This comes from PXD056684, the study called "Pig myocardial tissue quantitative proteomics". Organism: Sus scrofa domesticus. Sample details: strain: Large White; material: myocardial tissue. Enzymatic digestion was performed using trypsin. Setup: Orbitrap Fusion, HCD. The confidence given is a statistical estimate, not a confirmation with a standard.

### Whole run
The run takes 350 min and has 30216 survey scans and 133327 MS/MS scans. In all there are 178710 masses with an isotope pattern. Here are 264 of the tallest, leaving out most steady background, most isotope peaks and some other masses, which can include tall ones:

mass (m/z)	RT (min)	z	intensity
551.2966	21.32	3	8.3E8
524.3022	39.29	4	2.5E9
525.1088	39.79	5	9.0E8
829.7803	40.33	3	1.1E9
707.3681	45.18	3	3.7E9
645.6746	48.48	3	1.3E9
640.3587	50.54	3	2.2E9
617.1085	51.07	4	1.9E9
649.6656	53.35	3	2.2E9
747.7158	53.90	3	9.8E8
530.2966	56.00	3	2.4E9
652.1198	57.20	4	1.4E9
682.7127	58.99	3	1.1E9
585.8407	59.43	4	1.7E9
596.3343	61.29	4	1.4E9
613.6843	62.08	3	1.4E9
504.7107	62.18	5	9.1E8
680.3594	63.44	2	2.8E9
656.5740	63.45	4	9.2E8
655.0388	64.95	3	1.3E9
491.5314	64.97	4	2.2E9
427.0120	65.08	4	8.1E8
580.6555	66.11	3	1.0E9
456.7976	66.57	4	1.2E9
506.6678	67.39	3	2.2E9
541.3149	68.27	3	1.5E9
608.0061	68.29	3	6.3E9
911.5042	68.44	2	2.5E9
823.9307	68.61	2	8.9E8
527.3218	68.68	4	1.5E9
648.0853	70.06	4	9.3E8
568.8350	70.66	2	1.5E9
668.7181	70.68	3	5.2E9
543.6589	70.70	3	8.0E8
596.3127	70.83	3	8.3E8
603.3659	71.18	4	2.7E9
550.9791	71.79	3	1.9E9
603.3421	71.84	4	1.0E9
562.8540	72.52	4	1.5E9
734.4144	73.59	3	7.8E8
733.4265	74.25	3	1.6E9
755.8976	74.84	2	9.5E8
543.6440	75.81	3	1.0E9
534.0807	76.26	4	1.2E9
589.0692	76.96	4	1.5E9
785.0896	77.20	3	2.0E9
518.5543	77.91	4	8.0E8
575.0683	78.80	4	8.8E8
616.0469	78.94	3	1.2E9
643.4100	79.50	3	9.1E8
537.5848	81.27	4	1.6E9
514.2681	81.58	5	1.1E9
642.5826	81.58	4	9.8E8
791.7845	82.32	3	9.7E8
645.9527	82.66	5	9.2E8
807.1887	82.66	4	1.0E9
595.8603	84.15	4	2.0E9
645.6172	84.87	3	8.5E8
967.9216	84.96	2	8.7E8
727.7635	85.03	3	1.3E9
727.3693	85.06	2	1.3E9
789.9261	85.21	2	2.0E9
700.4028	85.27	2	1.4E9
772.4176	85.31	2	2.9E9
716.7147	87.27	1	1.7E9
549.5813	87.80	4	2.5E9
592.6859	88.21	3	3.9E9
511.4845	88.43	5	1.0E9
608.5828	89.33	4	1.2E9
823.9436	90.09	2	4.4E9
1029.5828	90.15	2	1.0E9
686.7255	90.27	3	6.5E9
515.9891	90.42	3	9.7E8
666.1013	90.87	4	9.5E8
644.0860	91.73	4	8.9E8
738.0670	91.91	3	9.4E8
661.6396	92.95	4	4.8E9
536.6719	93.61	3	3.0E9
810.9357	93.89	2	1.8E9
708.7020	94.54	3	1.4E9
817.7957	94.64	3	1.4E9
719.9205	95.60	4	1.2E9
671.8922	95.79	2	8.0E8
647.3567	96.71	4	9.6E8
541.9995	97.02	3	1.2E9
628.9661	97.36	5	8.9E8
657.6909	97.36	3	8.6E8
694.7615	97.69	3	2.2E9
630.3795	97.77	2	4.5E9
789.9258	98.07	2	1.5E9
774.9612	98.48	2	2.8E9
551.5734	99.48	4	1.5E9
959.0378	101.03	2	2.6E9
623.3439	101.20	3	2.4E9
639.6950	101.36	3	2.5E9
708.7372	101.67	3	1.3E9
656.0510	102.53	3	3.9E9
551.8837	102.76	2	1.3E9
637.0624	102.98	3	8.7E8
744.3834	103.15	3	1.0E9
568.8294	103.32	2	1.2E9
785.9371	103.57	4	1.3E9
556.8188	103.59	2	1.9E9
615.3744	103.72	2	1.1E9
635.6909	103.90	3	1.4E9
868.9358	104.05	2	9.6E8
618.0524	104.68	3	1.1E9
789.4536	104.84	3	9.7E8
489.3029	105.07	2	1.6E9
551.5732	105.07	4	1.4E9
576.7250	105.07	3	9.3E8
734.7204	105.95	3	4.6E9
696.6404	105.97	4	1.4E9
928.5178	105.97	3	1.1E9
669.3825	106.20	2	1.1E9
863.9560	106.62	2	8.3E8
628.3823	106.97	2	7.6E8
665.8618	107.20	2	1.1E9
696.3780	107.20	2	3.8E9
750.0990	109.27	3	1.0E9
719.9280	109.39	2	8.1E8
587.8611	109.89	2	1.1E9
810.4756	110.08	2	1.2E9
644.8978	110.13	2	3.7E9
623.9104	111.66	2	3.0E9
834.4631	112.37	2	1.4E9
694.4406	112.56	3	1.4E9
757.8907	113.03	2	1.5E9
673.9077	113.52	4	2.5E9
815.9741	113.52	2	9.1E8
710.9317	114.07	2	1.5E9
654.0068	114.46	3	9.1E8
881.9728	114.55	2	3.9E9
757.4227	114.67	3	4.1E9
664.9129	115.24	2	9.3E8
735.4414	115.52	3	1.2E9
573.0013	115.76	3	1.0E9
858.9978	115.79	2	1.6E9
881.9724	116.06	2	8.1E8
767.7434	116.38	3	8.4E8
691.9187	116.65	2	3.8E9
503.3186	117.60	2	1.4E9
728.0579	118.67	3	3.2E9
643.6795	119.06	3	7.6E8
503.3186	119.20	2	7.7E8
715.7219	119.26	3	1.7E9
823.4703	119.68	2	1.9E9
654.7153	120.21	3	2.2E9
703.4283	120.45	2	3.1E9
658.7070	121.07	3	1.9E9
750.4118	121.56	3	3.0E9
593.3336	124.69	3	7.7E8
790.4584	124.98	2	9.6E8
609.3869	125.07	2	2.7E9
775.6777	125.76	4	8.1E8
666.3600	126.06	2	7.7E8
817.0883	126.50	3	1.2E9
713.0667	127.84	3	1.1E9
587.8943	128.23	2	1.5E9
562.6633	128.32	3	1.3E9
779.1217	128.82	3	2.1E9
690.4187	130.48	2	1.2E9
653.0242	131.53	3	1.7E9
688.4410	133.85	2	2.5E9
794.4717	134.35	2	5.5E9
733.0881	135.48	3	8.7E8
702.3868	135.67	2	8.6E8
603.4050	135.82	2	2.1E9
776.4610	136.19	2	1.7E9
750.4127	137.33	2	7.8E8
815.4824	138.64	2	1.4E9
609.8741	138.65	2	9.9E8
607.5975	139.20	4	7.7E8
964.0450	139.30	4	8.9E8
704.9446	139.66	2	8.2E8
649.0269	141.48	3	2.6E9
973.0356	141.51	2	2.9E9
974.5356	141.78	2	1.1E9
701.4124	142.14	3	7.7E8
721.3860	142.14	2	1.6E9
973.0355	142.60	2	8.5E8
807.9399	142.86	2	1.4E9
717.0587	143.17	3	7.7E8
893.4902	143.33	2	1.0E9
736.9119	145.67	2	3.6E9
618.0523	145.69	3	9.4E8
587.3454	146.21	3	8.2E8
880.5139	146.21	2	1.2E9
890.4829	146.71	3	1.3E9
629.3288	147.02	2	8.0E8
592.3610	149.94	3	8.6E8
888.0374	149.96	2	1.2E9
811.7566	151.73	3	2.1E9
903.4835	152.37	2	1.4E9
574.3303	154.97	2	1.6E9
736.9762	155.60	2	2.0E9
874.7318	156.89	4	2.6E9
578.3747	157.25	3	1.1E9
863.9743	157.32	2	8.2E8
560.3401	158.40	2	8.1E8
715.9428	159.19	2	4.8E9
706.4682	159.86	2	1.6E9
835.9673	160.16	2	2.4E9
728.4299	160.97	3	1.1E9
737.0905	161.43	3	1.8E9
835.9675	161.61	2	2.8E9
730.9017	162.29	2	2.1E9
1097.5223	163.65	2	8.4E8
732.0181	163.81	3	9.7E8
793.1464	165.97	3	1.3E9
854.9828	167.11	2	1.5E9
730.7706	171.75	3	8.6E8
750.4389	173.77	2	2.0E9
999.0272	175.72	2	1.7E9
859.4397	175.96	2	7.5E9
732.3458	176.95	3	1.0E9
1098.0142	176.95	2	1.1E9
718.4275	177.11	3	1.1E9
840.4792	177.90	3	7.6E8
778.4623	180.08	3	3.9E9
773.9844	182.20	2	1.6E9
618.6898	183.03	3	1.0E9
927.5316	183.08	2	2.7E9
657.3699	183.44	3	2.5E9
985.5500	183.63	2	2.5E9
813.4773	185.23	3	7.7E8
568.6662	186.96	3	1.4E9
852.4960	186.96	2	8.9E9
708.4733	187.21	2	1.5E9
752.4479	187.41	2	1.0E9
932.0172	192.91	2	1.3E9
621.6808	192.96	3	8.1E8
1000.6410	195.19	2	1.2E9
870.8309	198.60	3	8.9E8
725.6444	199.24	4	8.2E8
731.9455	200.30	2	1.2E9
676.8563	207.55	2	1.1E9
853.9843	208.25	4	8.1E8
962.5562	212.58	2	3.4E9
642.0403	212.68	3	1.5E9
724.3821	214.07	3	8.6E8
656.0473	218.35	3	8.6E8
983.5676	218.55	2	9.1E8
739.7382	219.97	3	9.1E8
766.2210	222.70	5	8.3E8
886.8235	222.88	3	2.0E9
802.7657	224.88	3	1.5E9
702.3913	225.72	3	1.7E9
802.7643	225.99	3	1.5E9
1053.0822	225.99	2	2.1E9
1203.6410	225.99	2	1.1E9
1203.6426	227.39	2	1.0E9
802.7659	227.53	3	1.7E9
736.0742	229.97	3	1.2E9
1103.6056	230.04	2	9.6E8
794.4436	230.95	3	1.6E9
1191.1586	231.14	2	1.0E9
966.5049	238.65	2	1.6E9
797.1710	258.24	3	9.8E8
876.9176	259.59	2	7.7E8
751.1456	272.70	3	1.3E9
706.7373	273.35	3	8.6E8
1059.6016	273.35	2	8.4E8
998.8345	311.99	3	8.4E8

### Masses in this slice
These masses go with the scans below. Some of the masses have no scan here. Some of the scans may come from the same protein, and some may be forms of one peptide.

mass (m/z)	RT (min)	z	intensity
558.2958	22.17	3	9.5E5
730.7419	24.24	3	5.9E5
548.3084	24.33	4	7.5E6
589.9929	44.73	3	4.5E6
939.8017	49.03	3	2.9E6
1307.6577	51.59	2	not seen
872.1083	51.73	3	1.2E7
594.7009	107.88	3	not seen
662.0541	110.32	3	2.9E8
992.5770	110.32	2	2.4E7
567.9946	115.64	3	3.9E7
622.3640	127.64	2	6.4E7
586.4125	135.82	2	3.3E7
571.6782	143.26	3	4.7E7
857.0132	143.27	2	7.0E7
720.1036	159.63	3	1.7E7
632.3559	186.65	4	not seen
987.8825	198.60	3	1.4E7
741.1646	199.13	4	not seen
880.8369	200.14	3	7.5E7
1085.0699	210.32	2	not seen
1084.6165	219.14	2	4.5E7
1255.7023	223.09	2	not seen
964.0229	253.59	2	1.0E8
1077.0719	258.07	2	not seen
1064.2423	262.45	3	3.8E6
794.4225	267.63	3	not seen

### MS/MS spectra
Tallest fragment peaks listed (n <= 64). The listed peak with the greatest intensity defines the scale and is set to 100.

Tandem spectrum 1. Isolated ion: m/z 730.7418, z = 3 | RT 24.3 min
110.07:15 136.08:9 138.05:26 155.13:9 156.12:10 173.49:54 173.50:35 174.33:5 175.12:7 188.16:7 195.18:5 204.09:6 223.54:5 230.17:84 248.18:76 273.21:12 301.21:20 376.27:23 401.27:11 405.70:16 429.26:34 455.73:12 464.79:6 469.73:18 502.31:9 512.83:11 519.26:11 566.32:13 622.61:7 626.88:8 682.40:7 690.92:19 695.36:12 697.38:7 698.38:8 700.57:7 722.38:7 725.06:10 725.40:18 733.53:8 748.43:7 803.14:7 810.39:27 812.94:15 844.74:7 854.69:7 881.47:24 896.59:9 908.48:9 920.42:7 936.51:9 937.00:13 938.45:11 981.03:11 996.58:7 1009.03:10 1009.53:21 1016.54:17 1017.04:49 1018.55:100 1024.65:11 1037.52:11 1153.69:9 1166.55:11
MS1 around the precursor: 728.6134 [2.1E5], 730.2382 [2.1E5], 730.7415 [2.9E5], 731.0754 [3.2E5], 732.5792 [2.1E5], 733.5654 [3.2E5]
Interpretation: (tmt)-AQHEDQVEQYK(tmt)K(tmt)
Posterior probability: 99%
Source protein: Prelamin-A/C (LMNA, Q3ZD69)
Interpreted peaks:
- 110.07: imm(H)
- 136.08: imm(Y)
- 230.17: intact tag
- 273.21: a1
- 301.21: b1
- 376.27: y1
- 401.27: a2
- 405.70: b5++
- 429.26: b2
- 469.73: b6++
- 512.83: y4++
- 519.26: b7++
- 566.32: b3
- 626.88: y6++
- 682.40: y7-NH3++
- 690.92: y7++
- 695.36: b4
- 725.06: prec-NH3+++
- 725.40: prec-NH3+++ iso1
- 733.53: y2
- 748.43: y8++
- 810.39: b5
- 812.94: y9++
- 881.47: y10++
- 896.59: y3
- 936.51: y11-H2O++
- 937.00: y11-NH3++
- 938.45: b6
- 1024.65: y4
- 1037.52: b7
- 1153.69: y5
- 1166.55: b8

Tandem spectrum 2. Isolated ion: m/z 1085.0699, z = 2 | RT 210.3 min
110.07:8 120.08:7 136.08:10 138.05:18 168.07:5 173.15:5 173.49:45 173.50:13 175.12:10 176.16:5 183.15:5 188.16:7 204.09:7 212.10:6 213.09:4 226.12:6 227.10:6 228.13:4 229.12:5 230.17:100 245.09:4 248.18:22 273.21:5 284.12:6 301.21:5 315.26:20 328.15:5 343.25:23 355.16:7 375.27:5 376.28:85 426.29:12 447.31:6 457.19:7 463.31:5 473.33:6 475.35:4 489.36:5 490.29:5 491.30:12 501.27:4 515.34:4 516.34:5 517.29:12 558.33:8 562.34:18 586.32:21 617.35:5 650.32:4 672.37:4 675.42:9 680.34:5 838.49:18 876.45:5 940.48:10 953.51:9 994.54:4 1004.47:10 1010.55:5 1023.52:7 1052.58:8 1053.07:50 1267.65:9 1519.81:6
Interpretation: (tmt)-LM(ox)C(cam)PQEIVDYIADK(tmt)
Posterior probability: 99%
Source protein: Acyl carrier protein (A0A8D1WW27)
Interpreted peaks:
- 136.08: imm(Y)
- 230.17: intact tag
- 315.26: a1
- 343.25: b1
- 355.16: internal-PQE
- 376.28: y1
- 426.29: b2-CH4SO
- 490.29: b2
- 491.30: y2
- 562.34: y3
- 586.32: b3-CH4SO
- 650.32: b3
- 675.42: y4
- 838.49: y5
- 940.48: b6-CH4SO
- 953.51: y6
- 1004.47: b6
- 1052.58: y7
- 1053.07: prec-CH4SO++
- 1267.65: b9-CH4SO
- 1519.81: y11

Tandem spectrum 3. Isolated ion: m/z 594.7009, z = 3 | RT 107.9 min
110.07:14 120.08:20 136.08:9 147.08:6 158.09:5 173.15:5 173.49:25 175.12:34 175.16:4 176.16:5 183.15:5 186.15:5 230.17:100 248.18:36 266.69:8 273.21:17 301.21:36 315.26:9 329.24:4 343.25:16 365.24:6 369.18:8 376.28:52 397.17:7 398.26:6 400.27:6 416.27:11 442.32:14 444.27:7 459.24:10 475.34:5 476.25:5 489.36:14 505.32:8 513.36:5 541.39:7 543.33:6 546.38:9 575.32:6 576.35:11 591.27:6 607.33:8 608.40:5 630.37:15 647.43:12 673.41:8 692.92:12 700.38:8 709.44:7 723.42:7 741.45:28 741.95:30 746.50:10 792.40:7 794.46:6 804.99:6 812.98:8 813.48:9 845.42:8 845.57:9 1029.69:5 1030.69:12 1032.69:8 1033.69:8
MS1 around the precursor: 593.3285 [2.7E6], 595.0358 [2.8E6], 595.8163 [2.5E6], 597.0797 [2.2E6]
Interpretation: (tmt)-APPLTLEAIK(tmt)DR
Posterior probability: 99%
Source protein: Acyl carrier protein (A0A8D1WW27)
Interpreted peaks:
- 158.09: y1-NH3
- 175.12: y1
- 230.17: intact tag
- 273.21: a1
- 301.21: b1
- 398.26: b2
- 416.27: y5++
- 608.40: b4
- 692.92: y10++
- 709.44: b5
- 741.45: y11++
- 741.95: y11++ iso1

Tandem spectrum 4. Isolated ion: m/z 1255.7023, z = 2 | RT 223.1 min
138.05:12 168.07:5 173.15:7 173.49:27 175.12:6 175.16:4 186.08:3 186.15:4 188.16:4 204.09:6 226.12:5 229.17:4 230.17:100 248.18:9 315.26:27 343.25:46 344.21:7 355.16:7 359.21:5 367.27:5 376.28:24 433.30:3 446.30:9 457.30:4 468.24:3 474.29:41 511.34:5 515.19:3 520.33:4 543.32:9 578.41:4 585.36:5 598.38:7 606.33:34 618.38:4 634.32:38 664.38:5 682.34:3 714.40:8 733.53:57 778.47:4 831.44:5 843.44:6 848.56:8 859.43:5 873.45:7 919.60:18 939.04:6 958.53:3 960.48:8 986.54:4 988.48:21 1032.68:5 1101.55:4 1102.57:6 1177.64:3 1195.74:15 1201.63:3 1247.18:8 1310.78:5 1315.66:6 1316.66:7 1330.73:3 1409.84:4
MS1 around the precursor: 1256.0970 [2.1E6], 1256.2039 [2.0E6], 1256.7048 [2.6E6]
Interpretation: (tmt)-LMC(cam)PQEIVDYIADK(tmt)K(tmt)
Posterior probability: 99%
Source protein: Acyl carrier protein (A0A8D1WW27)
Interpreted peaks:
- 226.12: internal-PQ
- 230.17: intact tag
- 315.26: a1
- 343.25: b1
- 355.16: internal-PQE
- 376.28: y1
- 446.30: a2
- 468.24: internal-PQEI
- 474.29: b2
- 606.33: a3
- 634.32: b3
- 682.34: internal-PQEIVD
- 733.53: y2
- 831.44: a5
- 848.56: y3
- 859.43: b5
- 919.60: y4
- 939.04: y12++
- 960.48: a6
- 988.48: b6
- 1032.68: y5
- 1101.55: b7
- 1195.74: y6
- 1247.18: prec-NH3++
- 1310.78: y7
- 1315.66: b9
- 1316.66: b9 iso1
- 1409.84: y8

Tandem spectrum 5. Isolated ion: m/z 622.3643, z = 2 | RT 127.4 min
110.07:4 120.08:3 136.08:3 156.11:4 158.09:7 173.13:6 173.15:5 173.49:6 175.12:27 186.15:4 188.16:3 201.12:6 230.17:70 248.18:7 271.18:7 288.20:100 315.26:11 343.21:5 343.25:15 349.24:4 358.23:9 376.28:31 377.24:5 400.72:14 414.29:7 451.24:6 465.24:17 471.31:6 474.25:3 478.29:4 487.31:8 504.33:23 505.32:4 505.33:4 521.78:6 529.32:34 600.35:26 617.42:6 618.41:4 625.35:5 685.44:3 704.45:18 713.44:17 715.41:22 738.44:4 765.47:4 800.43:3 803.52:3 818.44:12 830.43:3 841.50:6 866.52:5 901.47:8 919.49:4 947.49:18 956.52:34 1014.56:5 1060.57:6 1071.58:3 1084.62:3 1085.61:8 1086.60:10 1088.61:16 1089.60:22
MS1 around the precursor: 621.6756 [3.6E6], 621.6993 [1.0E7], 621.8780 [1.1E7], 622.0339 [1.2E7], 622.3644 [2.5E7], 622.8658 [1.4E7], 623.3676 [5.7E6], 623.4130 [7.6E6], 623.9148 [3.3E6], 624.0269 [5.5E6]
Interpretation: (tmt)-LADALQDLR
Posterior probability: 99%
Source protein: Prelamin-A/C (LMNA, Q3ZD69)
Interpreted peaks:
- 158.09: y1-NH3
- 175.12: y1
- 230.17: intact tag
- 271.18: y2-NH3
- 288.20: y2
- 315.26: a1
- 343.25: b1
- 414.29: b2
- 451.24: y8++
- 529.32: b3
- 600.35: b4
- 685.44: a5
- 713.44: b5
- 715.41: y6
- 830.43: y7
- 841.50: b6
- 901.47: y8
- 956.52: b7

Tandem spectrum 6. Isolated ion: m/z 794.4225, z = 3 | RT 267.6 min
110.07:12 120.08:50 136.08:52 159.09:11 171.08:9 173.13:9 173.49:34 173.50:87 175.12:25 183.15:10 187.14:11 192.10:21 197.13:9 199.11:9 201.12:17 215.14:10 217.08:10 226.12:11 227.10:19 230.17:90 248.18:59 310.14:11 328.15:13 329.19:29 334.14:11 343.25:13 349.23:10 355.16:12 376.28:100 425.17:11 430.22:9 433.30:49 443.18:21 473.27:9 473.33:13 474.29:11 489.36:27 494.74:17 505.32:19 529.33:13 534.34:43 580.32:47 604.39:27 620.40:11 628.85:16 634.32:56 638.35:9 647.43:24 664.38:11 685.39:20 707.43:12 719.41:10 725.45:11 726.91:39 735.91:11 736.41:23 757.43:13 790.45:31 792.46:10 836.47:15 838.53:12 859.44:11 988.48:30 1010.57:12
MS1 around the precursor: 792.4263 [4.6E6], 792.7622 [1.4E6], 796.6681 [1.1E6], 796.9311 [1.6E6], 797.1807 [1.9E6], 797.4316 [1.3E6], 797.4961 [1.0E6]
Relative to scan 4, the neutral mass is about 129.14 Da lighter. Recurring here: that scan's b1, b2, b3, b5, b6 and y1. Moved by the same mass: scan 4's y2 to 604.39, y3 to 719.41, y4 to 790.45.
Interpretation: (tmt)-LMC(cam)PQEIVDYIADK(succ)K(tmt)
Posterior probability: 90%
Source protein: Acyl carrier protein (A0A8D1WW27)
Interpreted peaks:
- 136.08: imm(Y)
- 230.17: intact tag
- 343.25: b1
- 355.16: internal-PQE
- 376.28: y1
- 474.29: b2
- 604.39: y2
- 634.32: b3
- 719.41: y3
- 790.45: y4
- 859.44: b5
- 988.48: b6

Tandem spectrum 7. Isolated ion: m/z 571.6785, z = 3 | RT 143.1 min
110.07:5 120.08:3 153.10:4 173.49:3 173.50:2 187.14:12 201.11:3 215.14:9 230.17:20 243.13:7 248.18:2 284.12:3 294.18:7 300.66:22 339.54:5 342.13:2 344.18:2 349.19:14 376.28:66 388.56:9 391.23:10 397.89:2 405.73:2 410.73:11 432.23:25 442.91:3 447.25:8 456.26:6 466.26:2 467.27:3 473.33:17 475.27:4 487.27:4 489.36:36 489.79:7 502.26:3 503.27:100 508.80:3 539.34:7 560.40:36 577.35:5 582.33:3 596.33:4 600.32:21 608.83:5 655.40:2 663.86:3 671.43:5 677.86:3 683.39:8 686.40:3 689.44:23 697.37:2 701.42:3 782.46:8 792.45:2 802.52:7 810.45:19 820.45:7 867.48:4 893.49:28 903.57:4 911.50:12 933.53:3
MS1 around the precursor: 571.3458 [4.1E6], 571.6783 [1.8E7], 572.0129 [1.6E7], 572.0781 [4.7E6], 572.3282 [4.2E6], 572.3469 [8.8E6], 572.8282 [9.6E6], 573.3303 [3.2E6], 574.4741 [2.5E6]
Interpretation: (tmt)-SDAPPLTLEAIK(tmt)
Posterior probability: 99%
Source protein: Acyl carrier protein (A0A8D1WW27)
Interpreted peaks:
- 187.14: internal-LT-CO
- 215.14: internal-LT
- 230.17: intact tag
- 243.13: internal-LE
- 284.12: internal-DAP
- 344.18: internal-TLE
- 376.28: y1
- 432.23: b2
- 475.27: a3
- 489.36: y2
- 503.27: b3
- 560.40: y3
- 600.32: b4
- 671.43: y4-H2O
- 689.44: y4
- 697.37: b5
- 782.46: a6
- 802.52: y5
- 810.45: b6
- 893.49: b7-H2O
- 903.57: y6
- 911.50: b7

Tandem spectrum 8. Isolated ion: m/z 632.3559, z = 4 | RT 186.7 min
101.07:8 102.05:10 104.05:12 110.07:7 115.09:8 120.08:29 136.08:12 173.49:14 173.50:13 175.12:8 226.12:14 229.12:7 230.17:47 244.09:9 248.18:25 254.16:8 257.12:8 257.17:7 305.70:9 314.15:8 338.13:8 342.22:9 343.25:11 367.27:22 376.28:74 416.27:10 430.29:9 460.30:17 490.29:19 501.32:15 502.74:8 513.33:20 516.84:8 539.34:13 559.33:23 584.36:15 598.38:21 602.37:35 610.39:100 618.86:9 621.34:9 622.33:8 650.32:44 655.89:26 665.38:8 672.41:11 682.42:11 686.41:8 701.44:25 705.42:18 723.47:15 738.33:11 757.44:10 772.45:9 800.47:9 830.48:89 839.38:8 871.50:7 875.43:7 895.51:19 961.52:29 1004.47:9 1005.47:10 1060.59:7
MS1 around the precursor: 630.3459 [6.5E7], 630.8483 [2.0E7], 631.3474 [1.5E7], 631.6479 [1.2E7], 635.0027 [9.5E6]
Compared with scan 4, this peptide measures about 16.00 Da heavier. Shared peaks include scan 4's b1 and y1. Moved by the same mass: scan 4's b2 to 490.29, b3 to 650.32, b5 to 875.43, b6 to 1004.47.
Interpretation: (tmt)-LM(ox)C(cam)PQEIVDYIADK(tmt)K(tmt)
Posterior probability: 99%
Source protein: Acyl carrier protein (A0A8D1WW27)
Interpreted peaks:
- 101.07: imm(Q)
- 102.05: imm(E)
- 104.05: imm(M)
- 136.08: imm(Y)
- 230.17: intact tag
- 343.25: b1
- 367.27: y2++
- 376.28: y1
- 416.27: y3-NH3++
- 460.30: y4++
- 490.29: b2
- 516.84: y5++
- 598.38: y6++
- 622.33: a3
- 650.32: b3
- 655.89: y7++
- 705.42: y8++
- 875.43: b5
- 1004.47: b6
- 1005.47: b6 iso1

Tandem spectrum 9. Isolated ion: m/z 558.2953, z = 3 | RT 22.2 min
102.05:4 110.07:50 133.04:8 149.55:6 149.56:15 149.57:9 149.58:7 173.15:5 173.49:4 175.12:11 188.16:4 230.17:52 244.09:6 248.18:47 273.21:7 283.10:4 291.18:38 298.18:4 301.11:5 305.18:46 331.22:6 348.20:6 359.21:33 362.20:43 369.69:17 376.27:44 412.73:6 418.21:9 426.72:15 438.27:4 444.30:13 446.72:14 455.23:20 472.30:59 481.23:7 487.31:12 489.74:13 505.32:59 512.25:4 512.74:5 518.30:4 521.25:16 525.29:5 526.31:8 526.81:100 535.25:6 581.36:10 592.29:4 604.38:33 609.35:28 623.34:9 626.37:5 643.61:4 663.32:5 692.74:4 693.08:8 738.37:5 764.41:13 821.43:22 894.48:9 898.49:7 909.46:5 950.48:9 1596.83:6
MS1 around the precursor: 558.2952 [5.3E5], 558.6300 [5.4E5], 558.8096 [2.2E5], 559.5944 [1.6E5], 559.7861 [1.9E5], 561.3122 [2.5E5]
Interpretation: (tmt)-EIHNEGC(cam)VEK(tmt)
Posterior probability: 99%
Source protein: Tetraspanin (CD63, A0A0B8RZP2)
Interpreted peaks:
- 102.05: imm(E)
- 110.07: imm(H)
- 133.04: imm(C(cam))
- 230.17: intact tag
- 244.09: internal-NE
- 283.10: internal-NEG-H2O
- 301.11: internal-NEG
- 305.18: b3++
- 331.22: a1
- 359.21: b1
- 362.20: b4++
- 376.27: y1
- 418.21: b5-NH3++
- 426.72: b5++
- 444.30: a2
- 446.72: b6-NH3++
- 455.23: b6++
- 472.30: b2
- 487.31: y2-H2O
- 505.32: y2
- 535.25: b7++
- 581.36: a3
- 592.29: y8-H2O++
- 604.38: y3
- 609.35: b3
- 764.41: y4
- 821.43: y5
- 909.46: b6
- 950.48: y6

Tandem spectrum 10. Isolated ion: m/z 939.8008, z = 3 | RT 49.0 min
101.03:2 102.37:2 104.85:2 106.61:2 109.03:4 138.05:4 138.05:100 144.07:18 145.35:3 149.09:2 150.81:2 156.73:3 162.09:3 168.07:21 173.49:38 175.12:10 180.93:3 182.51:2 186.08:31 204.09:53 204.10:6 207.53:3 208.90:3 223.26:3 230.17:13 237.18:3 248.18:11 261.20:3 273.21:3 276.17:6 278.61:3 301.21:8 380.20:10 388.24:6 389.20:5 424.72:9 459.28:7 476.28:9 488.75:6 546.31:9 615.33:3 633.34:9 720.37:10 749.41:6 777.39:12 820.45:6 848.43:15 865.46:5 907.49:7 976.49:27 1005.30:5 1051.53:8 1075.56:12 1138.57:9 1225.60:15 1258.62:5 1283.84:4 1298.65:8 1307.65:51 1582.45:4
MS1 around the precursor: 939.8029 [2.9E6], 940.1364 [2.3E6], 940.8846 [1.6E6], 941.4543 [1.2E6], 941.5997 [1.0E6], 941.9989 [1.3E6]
Interpretation: (tmt)-ASASSSGAQVGGSISSGSSASSVTVTR and O-linked sugar of composition HexNAc1 (+203.079 Da), position not fixed by the fragments
Posterior probability: 90%
Source protein: Prelamin-A/C (LMNA, Q3ZD69)
Interpreted peaks:
- 138.05: HexNAc fragment oxonium
- 144.07: HexNAc fragment oxonium
- 168.07: HexNAc-2H2O oxonium
- 175.12: y1
- 186.08: HexNAc-H2O oxonium
- 204.09: HexNAc oxonium
- 230.17: intact tag
- 273.21: a1
- 276.17: y2
- 301.21: b1
- 388.24: b2
- 459.28: b3
- 476.28: y4
- 546.31: b4
- 615.33: b5-H2O
- 633.34: b5
- 720.37: b6
- 749.41: y7
- 777.39: b7
- 820.45: y8
- 848.43: b8
- 907.49: y9
- 976.49: b9
- 1051.53: y11
- 1075.56: b10
- 1138.57: y12
- 1225.60: y13
- 1258.62: b13-H2O
- 1307.65: Y0++

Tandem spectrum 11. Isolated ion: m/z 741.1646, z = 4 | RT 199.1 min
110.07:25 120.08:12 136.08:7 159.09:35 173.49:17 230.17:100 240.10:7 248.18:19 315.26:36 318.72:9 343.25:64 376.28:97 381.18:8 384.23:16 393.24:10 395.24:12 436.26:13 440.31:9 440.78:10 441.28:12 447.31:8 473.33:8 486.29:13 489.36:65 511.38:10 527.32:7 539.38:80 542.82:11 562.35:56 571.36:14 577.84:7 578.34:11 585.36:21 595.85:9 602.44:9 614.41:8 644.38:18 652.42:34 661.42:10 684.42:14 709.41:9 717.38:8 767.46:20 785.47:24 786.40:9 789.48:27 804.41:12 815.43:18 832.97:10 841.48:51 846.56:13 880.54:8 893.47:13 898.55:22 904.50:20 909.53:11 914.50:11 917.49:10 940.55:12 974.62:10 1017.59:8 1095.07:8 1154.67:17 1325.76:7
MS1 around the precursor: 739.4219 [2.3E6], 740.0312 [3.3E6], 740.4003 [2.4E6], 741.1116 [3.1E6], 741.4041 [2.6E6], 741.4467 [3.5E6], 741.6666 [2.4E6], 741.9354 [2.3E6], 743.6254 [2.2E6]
Interpretation: (tmt)-AGQVVTIWAAGAGATHSPPADLVWK(tmt)
Posterior probability: 90%
Source protein: Prelamin-A/C (LMNA, Q3ZD69)
Interpreted peaks:
- 110.07: imm(H)
- 159.09: imm(W)
- 230.17: intact tag
- 376.28: y1
- 381.18: internal-PPAD
- 486.29: b3
- 562.35: y2
- 577.84: y8++
- 585.36: b4
- 661.42: y3
- 684.42: b5
- 767.46: b6-H2O
- 785.47: b6
- 880.54: b7-H2O
- 898.55: b7
- 1154.67: y8

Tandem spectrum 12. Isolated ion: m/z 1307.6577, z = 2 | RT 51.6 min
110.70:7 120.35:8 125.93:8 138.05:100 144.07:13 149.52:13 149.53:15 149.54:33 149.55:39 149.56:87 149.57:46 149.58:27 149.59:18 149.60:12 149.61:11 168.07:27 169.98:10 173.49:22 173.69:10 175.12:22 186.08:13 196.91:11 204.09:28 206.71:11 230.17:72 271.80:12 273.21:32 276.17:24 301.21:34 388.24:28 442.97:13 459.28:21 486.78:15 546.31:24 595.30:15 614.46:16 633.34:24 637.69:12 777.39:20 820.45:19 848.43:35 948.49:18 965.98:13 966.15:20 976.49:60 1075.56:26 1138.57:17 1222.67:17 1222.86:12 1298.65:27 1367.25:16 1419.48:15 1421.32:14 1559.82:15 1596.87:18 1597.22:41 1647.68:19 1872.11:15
Interpretation: (tmt)-ASASSSGAQVGGSISSGSSASSVTVTR
Posterior probability: 99%
Source protein: Prelamin-A/C (LMNA, Q3ZD69)
Interpreted peaks:
- 175.12: y1
- 230.17: intact tag
- 273.21: a1
- 276.17: y2
- 301.21: b1
- 388.24: b2
- 459.28: b3
- 546.31: b4
- 633.34: b5
- 777.39: b7
- 820.45: y8
- 848.43: b8
- 948.49: a9
- 976.49: b9
- 1075.56: b10
- 1138.57: y12
- 1298.65: prec-H2O++

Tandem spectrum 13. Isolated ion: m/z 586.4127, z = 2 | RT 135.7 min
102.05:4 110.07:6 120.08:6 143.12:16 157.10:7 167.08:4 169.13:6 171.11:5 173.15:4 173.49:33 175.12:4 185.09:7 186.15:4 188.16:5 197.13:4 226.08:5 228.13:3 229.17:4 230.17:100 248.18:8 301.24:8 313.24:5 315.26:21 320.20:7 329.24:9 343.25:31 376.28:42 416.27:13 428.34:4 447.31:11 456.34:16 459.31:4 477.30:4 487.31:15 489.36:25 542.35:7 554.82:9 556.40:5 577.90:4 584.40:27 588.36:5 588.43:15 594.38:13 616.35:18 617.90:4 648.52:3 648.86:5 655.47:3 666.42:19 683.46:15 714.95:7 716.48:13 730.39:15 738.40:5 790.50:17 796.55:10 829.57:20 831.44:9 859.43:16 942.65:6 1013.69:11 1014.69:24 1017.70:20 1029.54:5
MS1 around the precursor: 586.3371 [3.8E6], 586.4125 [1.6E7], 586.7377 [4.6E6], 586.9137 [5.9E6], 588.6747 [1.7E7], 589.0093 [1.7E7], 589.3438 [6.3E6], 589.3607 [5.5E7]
Interpretation: (tmt)-IIGAVLK(tmt)
Posterior probability: 25%
Competing matches: (tmt)-LLGAVLK(tmt) 25%; another sequence or form 50%
Source protein: Olfactory receptor (A0A4X1VWG3), if the peptide is right
Interpreted peaks (best match):
- 228.13: internal-GAV
- 230.17: intact tag
- 315.26: a1
- 343.25: b1
- 376.28: y1
- 428.34: a2
- 456.34: b2
- 489.36: y2
- 556.40: a4
- 577.90: prec-NH3++
- 584.40: b4
- 588.43: y3
- 655.47: a5
- 683.46: b5
- 716.48: y5
- 796.55: b6
- 829.57: y6
Likely also present: (tmt)-VSAENEIGIGDPSPPSK(tmt)PVFAK(tmt), 5+, precursor 586.14. Ions: b2 416.27, y2 447.31, b3 487.31, y3 594.38, b4 616.35, b5 730.39, y5 790.50, b6 859.43, b8 1029.54

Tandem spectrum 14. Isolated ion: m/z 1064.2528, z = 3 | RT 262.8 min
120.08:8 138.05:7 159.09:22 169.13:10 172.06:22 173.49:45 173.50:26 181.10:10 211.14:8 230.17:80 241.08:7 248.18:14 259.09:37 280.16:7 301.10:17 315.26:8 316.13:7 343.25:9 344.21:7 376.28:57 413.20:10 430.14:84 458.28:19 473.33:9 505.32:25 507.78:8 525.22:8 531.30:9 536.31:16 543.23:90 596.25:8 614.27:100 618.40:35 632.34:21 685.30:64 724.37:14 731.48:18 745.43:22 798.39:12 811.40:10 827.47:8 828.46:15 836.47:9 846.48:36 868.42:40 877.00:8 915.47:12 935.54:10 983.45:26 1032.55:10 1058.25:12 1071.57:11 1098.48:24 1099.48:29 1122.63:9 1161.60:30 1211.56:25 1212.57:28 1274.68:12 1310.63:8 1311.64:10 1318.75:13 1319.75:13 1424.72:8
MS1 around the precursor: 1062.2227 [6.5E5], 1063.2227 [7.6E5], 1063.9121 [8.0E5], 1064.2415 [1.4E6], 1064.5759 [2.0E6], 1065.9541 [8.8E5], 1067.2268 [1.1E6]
Interpretation: none found
A peptide near this m/z would explain some peaks: (tmt)-DSVTITWEIPTVDGGAPVNNYIIEK(tmt), 3+, precursor 1063.91. Ions: y1 376.28, y2 505.32, b3 531.30, y3 618.40, b4 632.34, y4 731.48, b5 745.43, b6 846.48, b7 1032.55, y7 1122.63, b8 1161.60, b9 1274.68, y9 1318.75

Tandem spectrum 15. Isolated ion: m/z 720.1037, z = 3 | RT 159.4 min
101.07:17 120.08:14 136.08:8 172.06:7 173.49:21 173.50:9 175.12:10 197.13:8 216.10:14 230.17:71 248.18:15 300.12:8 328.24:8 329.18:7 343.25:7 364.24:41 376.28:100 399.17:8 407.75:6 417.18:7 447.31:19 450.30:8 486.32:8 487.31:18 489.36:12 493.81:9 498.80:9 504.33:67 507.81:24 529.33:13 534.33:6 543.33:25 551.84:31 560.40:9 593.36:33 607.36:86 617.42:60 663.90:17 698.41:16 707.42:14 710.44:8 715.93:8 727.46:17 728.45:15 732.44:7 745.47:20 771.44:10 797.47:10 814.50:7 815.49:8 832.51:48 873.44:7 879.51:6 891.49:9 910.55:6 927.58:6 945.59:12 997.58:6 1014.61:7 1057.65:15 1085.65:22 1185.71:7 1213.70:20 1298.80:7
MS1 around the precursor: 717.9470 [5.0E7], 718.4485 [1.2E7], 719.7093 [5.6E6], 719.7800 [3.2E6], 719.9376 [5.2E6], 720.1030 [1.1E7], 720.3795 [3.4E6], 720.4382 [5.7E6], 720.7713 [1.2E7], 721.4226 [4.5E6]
Interpretation: (tmt)-IRIDSLSAQLSQLQK(tmt)
Posterior probability: 99%
Source protein: Prelamin-A/C (LMNA, Q3ZD69)
Interpreted peaks:
- 101.07: imm(Q)
- 216.10: internal-SQ
- 230.17: intact tag
- 329.18: internal-QLS
- 343.25: b1
- 364.24: b4++
- 376.28: y1
- 407.75: b5++
- 486.32: y2-H2O
- 487.31: y2-NH3
- 498.80: b7-H2O++
- 504.33: y2
- 507.81: b7++
- 534.33: b8-H2O++
- 543.33: b8++
- 607.36: b9++
- 617.42: y3
- 663.90: b10++
- 698.41: b11-H2O++
- 707.42: b11++
- 710.44: b4-NH3
- 727.46: b4
- 728.45: y4-NH3
- 745.47: y4
- 771.44: b12++
- 797.47: b5-NH3
- 814.50: b5
- 815.49: y5-NH3
- 832.51: y5
- 910.55: b6-NH3
- 927.58: b6
- 945.59: y6
- 997.58: b7-NH3
- 1014.61: b7
- 1057.65: a8
- 1085.65: b8
- 1185.71: a9
- 1213.70: b9

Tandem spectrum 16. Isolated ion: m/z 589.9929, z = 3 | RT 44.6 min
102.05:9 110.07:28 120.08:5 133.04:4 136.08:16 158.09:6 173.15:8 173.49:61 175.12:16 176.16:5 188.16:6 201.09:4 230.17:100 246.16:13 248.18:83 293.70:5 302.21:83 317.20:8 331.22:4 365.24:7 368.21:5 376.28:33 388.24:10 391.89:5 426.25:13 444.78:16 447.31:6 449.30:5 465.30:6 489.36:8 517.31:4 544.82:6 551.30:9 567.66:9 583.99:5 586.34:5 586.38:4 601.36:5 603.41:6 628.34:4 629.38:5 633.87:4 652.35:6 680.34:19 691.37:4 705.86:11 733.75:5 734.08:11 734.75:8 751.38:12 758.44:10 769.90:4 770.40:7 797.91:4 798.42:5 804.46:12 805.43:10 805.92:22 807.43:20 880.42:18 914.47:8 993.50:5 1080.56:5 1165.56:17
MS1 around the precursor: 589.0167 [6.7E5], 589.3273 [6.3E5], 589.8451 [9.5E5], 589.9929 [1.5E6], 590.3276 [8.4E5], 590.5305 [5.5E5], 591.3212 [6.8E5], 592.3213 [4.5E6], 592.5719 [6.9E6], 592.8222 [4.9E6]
Interpretation: (tmt)-SAYEAELGDARK(tmt)
Posterior probability: 99%
Source protein: Prelamin-A/C (LMNA, Q3ZD69)
Interpreted peaks:
- 102.05: imm(E)
- 136.08: imm(Y)
- 230.17: intact tag
- 293.70: y3-NH3++
- 302.21: y3++
- 317.20: b1
- 376.28: y1
- 388.24: b2
- 444.78: y6++
- 544.82: y8++
- 551.30: b3
- 583.99: prec-H2O+++
- 586.38: y3-NH3
- 603.41: y3
- 652.35: a4
- 680.34: b4
- 751.38: b5
- 758.44: y5-NH3
- 880.42: b6
- 993.50: b7
- 1165.56: b9

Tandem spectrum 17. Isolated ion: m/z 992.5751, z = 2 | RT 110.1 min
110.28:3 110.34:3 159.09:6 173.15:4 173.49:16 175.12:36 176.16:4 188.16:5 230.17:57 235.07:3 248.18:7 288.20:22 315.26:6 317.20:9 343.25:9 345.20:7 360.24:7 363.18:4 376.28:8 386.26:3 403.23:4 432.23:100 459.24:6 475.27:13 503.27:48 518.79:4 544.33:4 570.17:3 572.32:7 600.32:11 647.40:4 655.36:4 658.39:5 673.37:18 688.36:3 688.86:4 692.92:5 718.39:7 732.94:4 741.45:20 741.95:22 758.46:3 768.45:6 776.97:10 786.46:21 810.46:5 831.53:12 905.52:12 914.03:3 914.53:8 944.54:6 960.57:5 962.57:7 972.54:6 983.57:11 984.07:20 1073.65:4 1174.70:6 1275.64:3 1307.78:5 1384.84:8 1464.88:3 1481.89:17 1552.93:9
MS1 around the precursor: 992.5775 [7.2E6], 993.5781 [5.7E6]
Compared with scan 3, this peptide measures about 202.05 Da heavier. The peaks in common include that scan's y1, y10++ and y11++. Shifted by that mass: scan 3's b1 to 503.27 (b3 here), b2 to 600.32 (b4 here), b4 to 810.46 (b6 here).
Interpretation: (tmt)-SDAPPLTLEAIK(tmt)DR
Posterior probability: 99%
Source protein: Acyl carrier protein (A0A8D1WW27)
Interpreted peaks:
- 175.12: y1
- 230.17: intact tag
- 317.20: b1
- 432.23: b2
- 475.27: a3
- 503.27: b3
- 572.32: a4
- 600.32: b4
- 647.40: y3
- 692.92: y10++
- 732.94: y11-NH3++
- 741.45: y11++
- 741.95: y11++ iso1
- 768.45: y12-NH3++
- 776.97: y12++
- 810.46: b6
- 831.53: y5
- 905.52: b13++
- 960.57: y6
- 983.57: prec-H2O++
- 984.07: prec-NH3++
- 1073.65: y7
- 1174.70: y8
- 1384.84: y10
- 1464.88: y11-NH3
- 1481.89: y11
- 1552.93: y12

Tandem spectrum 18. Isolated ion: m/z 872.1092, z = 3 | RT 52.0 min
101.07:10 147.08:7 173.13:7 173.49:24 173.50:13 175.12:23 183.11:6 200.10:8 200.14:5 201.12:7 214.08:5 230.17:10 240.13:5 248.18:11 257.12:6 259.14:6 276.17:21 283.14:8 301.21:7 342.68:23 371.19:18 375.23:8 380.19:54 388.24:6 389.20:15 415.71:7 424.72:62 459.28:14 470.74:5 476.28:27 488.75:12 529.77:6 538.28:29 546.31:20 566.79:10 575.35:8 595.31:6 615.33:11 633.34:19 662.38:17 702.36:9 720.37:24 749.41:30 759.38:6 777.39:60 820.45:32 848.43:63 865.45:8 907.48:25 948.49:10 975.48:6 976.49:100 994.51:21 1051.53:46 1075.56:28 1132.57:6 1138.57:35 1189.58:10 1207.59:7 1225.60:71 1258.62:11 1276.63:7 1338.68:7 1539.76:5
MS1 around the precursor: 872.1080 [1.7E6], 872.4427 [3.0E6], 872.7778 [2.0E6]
The same neutral mass as scan 12, at another charge and at about the same time. Shared peaks include scan 12's b7, b8, b9, b10, y1, y2, y8 and y12.
Interpretation: (tmt)-ASASSSGAQVGGSISSGSSASSVTVTR
Posterior probability: 99%
Source protein: Prelamin-A/C (LMNA, Q3ZD69)
Interpreted peaks:
- 101.07: imm(Q)
- 173.13: internal-SI-CO
- 175.12: y1
- 183.11: internal-SI-H2O
- 200.10: internal-AQ
- 201.12: internal-SI
- 230.17: intact tag
- 257.12: internal-GAQ
- 259.14: y2-NH3
- 276.17: y2
- 301.21: b1
- 375.23: y3
- 388.24: b2
- 459.28: b3
- 476.28: y4
- 546.31: b4
- 575.35: y5
- 615.33: b5-H2O
- 633.34: b5
- 662.38: y6
- 702.36: b6-H2O
- 720.37: b6
- 749.41: y7
- 759.38: b7-H2O
- 777.39: b7
- 820.45: y8
- 848.43: b8
- 907.48: y9
- 948.49: a9
- 976.49: b9
- 994.51: y10
- 1051.53: y11
- 1075.56: b10
- 1132.57: b11
- 1138.57: y12
- 1207.59: y13-H2O
- 1225.60: y13
- 1258.62: b13-H2O
- 1276.63: b13
- 1338.68: y14
- 1539.76: y17

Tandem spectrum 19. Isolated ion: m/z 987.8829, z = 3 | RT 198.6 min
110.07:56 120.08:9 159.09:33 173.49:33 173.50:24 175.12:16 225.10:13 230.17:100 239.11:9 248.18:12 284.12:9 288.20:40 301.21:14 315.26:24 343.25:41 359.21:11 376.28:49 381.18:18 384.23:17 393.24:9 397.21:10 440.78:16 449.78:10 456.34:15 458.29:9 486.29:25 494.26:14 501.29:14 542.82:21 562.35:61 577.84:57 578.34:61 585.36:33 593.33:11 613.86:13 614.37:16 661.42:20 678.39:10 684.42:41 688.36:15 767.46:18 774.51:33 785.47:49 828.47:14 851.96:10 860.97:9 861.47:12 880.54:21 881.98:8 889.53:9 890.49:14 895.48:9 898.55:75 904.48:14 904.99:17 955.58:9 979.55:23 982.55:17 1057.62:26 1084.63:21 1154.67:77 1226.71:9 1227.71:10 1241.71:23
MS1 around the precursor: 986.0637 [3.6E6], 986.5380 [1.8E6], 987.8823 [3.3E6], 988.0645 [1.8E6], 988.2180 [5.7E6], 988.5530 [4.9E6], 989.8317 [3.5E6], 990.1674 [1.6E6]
The same neutral mass as scan 11, at another charge. The peaks in common include scan 11's b5, b6, b7, y1, y2, y3, y8 and y8++.
Interpretation: (tmt)-AGQVVTIWAAGAGATHSPPADLVWK(tmt)
Posterior probability: 99%
Source protein: Prelamin-A/C (LMNA, Q3ZD69)
Interpreted peaks:
- 110.07: imm(H)
- 159.09: imm(W)
- 225.10: internal-HS
- 230.17: intact tag
- 239.11: internal-TH
- 284.12: internal-PAD
- 301.21: b1
- 376.28: y1
- 381.18: internal-PPAD
- 397.21: internal-PADL
- 458.29: a3
- 486.29: b3
- 494.26: internal-PPADL
- 562.35: y2
- 577.84: y8++
- 578.34: y8++ iso1
- 585.36: b4
- 593.33: internal-PPADLV
- 661.42: y3
- 684.42: b5
- 767.46: b6-H2O
- 774.51: y4
- 785.47: b6
- 851.96: b16-H2O++
- 860.97: b16++
- 861.47: b16++ iso1
- 880.54: b7-H2O
- 889.53: y5
- 895.48: b17-H2O++
- 898.55: b7
- 904.48: b17++
- 1057.62: y7
- 1084.63: b8
- 1154.67: y8
- 1226.71: b10
- 1227.71: b10 iso1
- 1241.71: y9
Likely also present: (tmt)-EAALVDMVNDGVEDLR, 2+, precursor 988.00. Ions: y1 175.12, y2 288.20, b3 501.29, b4 614.37, y6 688.36, b6 828.47

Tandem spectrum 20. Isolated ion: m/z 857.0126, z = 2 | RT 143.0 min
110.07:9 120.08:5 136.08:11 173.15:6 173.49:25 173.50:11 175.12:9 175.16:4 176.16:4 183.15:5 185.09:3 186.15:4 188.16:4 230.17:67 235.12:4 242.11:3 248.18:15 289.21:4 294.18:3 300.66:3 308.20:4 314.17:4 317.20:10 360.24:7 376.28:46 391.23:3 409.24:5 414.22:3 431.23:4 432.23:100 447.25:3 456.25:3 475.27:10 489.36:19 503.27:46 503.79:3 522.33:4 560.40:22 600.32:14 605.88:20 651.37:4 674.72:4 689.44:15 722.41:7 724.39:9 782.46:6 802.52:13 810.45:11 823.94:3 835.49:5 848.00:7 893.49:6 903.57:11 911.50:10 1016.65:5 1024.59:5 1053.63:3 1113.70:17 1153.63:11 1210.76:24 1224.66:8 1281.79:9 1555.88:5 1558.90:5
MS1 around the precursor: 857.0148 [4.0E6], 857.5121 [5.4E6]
The same neutral mass as scan 7, at another charge and at about the same time. The peaks in common include scan 7's b6, b7, y1, y2, y3, y4, y5 and y6.
Interpretation: (tmt)-SDAPPLTLEAIK(tmt)
Posterior probability: 99%
Source protein: Acyl carrier protein (A0A8D1WW27)
Interpreted peaks:
- 230.17: intact tag
- 289.21: a1
- 308.20: internal-PPL
- 314.17: internal-LEA
- 317.20: b1
- 376.28: y1
- 409.24: internal-PPLT
- 414.22: b2-H2O
- 432.23: b2
- 475.27: a3
- 489.36: y2
- 503.27: b3
- 522.33: internal-PPLTL
- 560.40: y3
- 600.32: b4
- 605.88: y9++
- 651.37: internal-PPLTLE
- 689.44: y4
- 782.46: a6
- 802.52: y5
- 810.45: b6
- 848.00: prec-H2O++
- 893.49: b7-H2O
- 903.57: y6
- 911.50: b7
- 1016.65: y7
- 1024.59: b8
- 1113.70: y8
- 1153.63: b9
- 1210.76: y9
- 1224.66: b10
- 1281.79: y10

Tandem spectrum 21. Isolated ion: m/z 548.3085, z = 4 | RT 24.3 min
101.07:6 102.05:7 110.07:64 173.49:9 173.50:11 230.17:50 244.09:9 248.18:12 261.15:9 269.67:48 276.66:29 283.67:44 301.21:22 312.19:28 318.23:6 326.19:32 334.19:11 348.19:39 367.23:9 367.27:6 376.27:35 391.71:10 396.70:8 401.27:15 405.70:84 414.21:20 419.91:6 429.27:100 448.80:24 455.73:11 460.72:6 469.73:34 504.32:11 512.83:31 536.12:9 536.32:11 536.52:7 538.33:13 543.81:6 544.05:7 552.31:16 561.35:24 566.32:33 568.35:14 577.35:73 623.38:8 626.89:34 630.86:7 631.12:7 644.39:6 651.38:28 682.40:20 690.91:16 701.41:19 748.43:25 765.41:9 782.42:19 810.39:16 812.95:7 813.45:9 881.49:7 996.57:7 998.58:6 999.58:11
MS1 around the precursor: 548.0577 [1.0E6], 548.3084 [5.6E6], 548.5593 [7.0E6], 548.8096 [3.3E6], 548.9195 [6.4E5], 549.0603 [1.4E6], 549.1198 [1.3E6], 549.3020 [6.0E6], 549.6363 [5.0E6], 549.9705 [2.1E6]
The same neutral mass as scan 1, in a different charge state and at about the same time. The peaks in common include that scan's b5++, b6++, y1, y4++, y6++, y7++, y8++ and y9++.
Interpretation: (tmt)-AQHEDQVEQYK(tmt)K(tmt)
Posterior probability: 99%
Source protein: Prelamin-A/C (LMNA, Q3ZD69)
Interpreted peaks:
- 101.07: imm(Q)
- 102.05: imm(E)
- 110.07: imm(H)
- 230.17: intact tag
- 244.09: internal-DQ
- 283.67: b3++
- 301.21: b1
- 348.19: b4++
- 367.27: y2++
- 376.27: y1
- 396.70: b5-H2O++
- 401.27: a2
- 405.70: b5++
- 429.27: b2
- 448.80: y3++
- 460.72: b6-H2O++
- 469.73: b6++
- 504.32: y4-NH3++
- 512.83: y4++
- 538.33: a3
- 543.81: prec-H2O++++
- 544.05: prec-NH3++++
- 566.32: b3
- 568.35: y5-H2O++
- 577.35: y5++
- 626.89: y6++
- 682.40: y7-NH3++
- 690.91: y7++
- 748.43: y8++
- 810.39: b5
- 812.95: y9++
- 813.45: y9++ iso1

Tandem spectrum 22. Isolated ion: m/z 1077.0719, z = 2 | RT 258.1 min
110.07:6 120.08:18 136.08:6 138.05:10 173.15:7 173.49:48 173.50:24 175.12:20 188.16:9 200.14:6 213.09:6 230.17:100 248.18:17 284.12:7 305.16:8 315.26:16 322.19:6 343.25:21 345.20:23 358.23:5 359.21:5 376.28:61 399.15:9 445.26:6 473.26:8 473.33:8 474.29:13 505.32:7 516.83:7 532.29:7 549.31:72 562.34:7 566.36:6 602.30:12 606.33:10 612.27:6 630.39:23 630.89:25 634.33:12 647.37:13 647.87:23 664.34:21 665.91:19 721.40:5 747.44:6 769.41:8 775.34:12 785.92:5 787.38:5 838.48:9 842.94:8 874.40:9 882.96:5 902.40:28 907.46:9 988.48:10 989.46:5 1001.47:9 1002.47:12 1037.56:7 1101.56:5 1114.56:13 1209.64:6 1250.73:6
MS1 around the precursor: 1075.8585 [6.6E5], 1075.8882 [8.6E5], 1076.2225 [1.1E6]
Relative to scan 2, the neutral mass is about 16.00 Da lighter. The peaks in common include that scan's b1, y1, y3 and y5. Moved by the same mass: scan 2's b2 to 474.29, b3 to 634.33, b6 to 988.48.
Interpretation: (tmt)-LMC(cam)PQEIVDYIADK(tmt)
Posterior probability: 99%
Source protein: Acyl carrier protein (A0A8D1WW27)
Interpreted peaks:
- 136.08: imm(Y)
- 230.17: intact tag
- 315.26: a1
- 343.25: b1
- 376.28: y1
- 474.29: b2
- 562.34: y3
- 606.33: a3
- 634.33: b3
- 838.48: y5
- 988.48: b6
- 1101.56: b7
Likely also present: (tmt)-DQEGQDVLLFIDNIFR, 2+, precursor 1076.07. Ions: y1 175.12, y2 322.19, b2 473.26, y4 549.31, b3 602.30, y5 664.34, b5 787.38, b6 902.40, b7 1001.47, b8 1114.56

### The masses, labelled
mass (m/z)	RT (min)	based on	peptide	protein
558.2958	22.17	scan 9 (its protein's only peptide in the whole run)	(tmt)-EIHNEGC(cam)VEK(tmt)	CD63 (rests on one peptide)
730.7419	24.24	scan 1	(tmt)-AQHEDQVEQYK(tmt)K(tmt)	LMNA
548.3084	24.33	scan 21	(tmt)-AQHEDQVEQYK(tmt)K(tmt)	LMNA
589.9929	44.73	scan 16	(tmt)-SAYEAELGDARK(tmt)	LMNA
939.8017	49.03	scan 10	(tmt)-ASASSSGAQVGGSISSGSSASSVTVTR, carrying O-linked sugar of composition HexNAc1 (+203.079 Da) at an undetermined site	LMNA
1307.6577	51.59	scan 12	(tmt)-ASASSSGAQVGGSISSGSSASSVTVTR	LMNA
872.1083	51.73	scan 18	(tmt)-ASASSSGAQVGGSISSGSSASSVTVTR	LMNA
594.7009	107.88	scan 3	(tmt)-APPLTLEAIK(tmt)DR	Acyl carrier protein (A0A8D1WW27)
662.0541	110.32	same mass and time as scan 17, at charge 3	(tmt)-SDAPPLTLEAIK(tmt)DR	Acyl carrier protein (A0A8D1WW27)
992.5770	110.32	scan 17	(tmt)-SDAPPLTLEAIK(tmt)DR	Acyl carrier protein (A0A8D1WW27)
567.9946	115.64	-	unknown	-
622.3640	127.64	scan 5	(tmt)-LADALQDLR	LMNA
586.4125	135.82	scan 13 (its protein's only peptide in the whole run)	(tmt)-IIGAVLK(tmt) (only a guess)	Olfactory receptor (A0A4X1VWG3), if the peptide is right (rests on one peptide)
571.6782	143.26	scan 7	(tmt)-SDAPPLTLEAIK(tmt)	Acyl carrier protein (A0A8D1WW27)
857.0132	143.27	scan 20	(tmt)-SDAPPLTLEAIK(tmt)	Acyl carrier protein (A0A8D1WW27)
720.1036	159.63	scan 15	(tmt)-IRIDSLSAQLSQLQK(tmt)	LMNA
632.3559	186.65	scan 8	(tmt)-LM(ox)C(cam)PQEIVDYIADK(tmt)K(tmt)	Acyl carrier protein (A0A8D1WW27)
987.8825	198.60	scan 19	(tmt)-AGQVVTIWAAGAGATHSPPADLVWK(tmt)	LMNA
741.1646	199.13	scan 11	(tmt)-AGQVVTIWAAGAGATHSPPADLVWK(tmt)	LMNA
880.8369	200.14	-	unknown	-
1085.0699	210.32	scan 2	(tmt)-LM(ox)C(cam)PQEIVDYIADK(tmt)	Acyl carrier protein (A0A8D1WW27)
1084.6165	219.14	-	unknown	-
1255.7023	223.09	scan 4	(tmt)-LMC(cam)PQEIVDYIADK(tmt)K(tmt)	Acyl carrier protein (A0A8D1WW27)
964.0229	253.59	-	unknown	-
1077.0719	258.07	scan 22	(tmt)-LMC(cam)PQEIVDYIADK(tmt)	Acyl carrier protein (A0A8D1WW27)
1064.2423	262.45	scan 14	unknown	-
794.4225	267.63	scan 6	(tmt)-LMC(cam)PQEIVDYIADK(succ)K(tmt)	Acyl carrier protein (A0A8D1WW27)

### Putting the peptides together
- Scans 1, 5, 10, 11, 12, 15, 16, 18, 19 and 21: 6 peptides of Prelamin-A/C (LMNA, Q3ZD69). These scans cover residues 79-90, 241-261, 297-311, 491-515 and 598-624 of its 664 residues.
- Scans 2, 3, 4, 6, 7, 8, 17, 20 and 22: 5 peptides of Acyl carrier protein (A0A8D1WW27). These scans cover residues 117-130 and 186-200 of its 204 residues.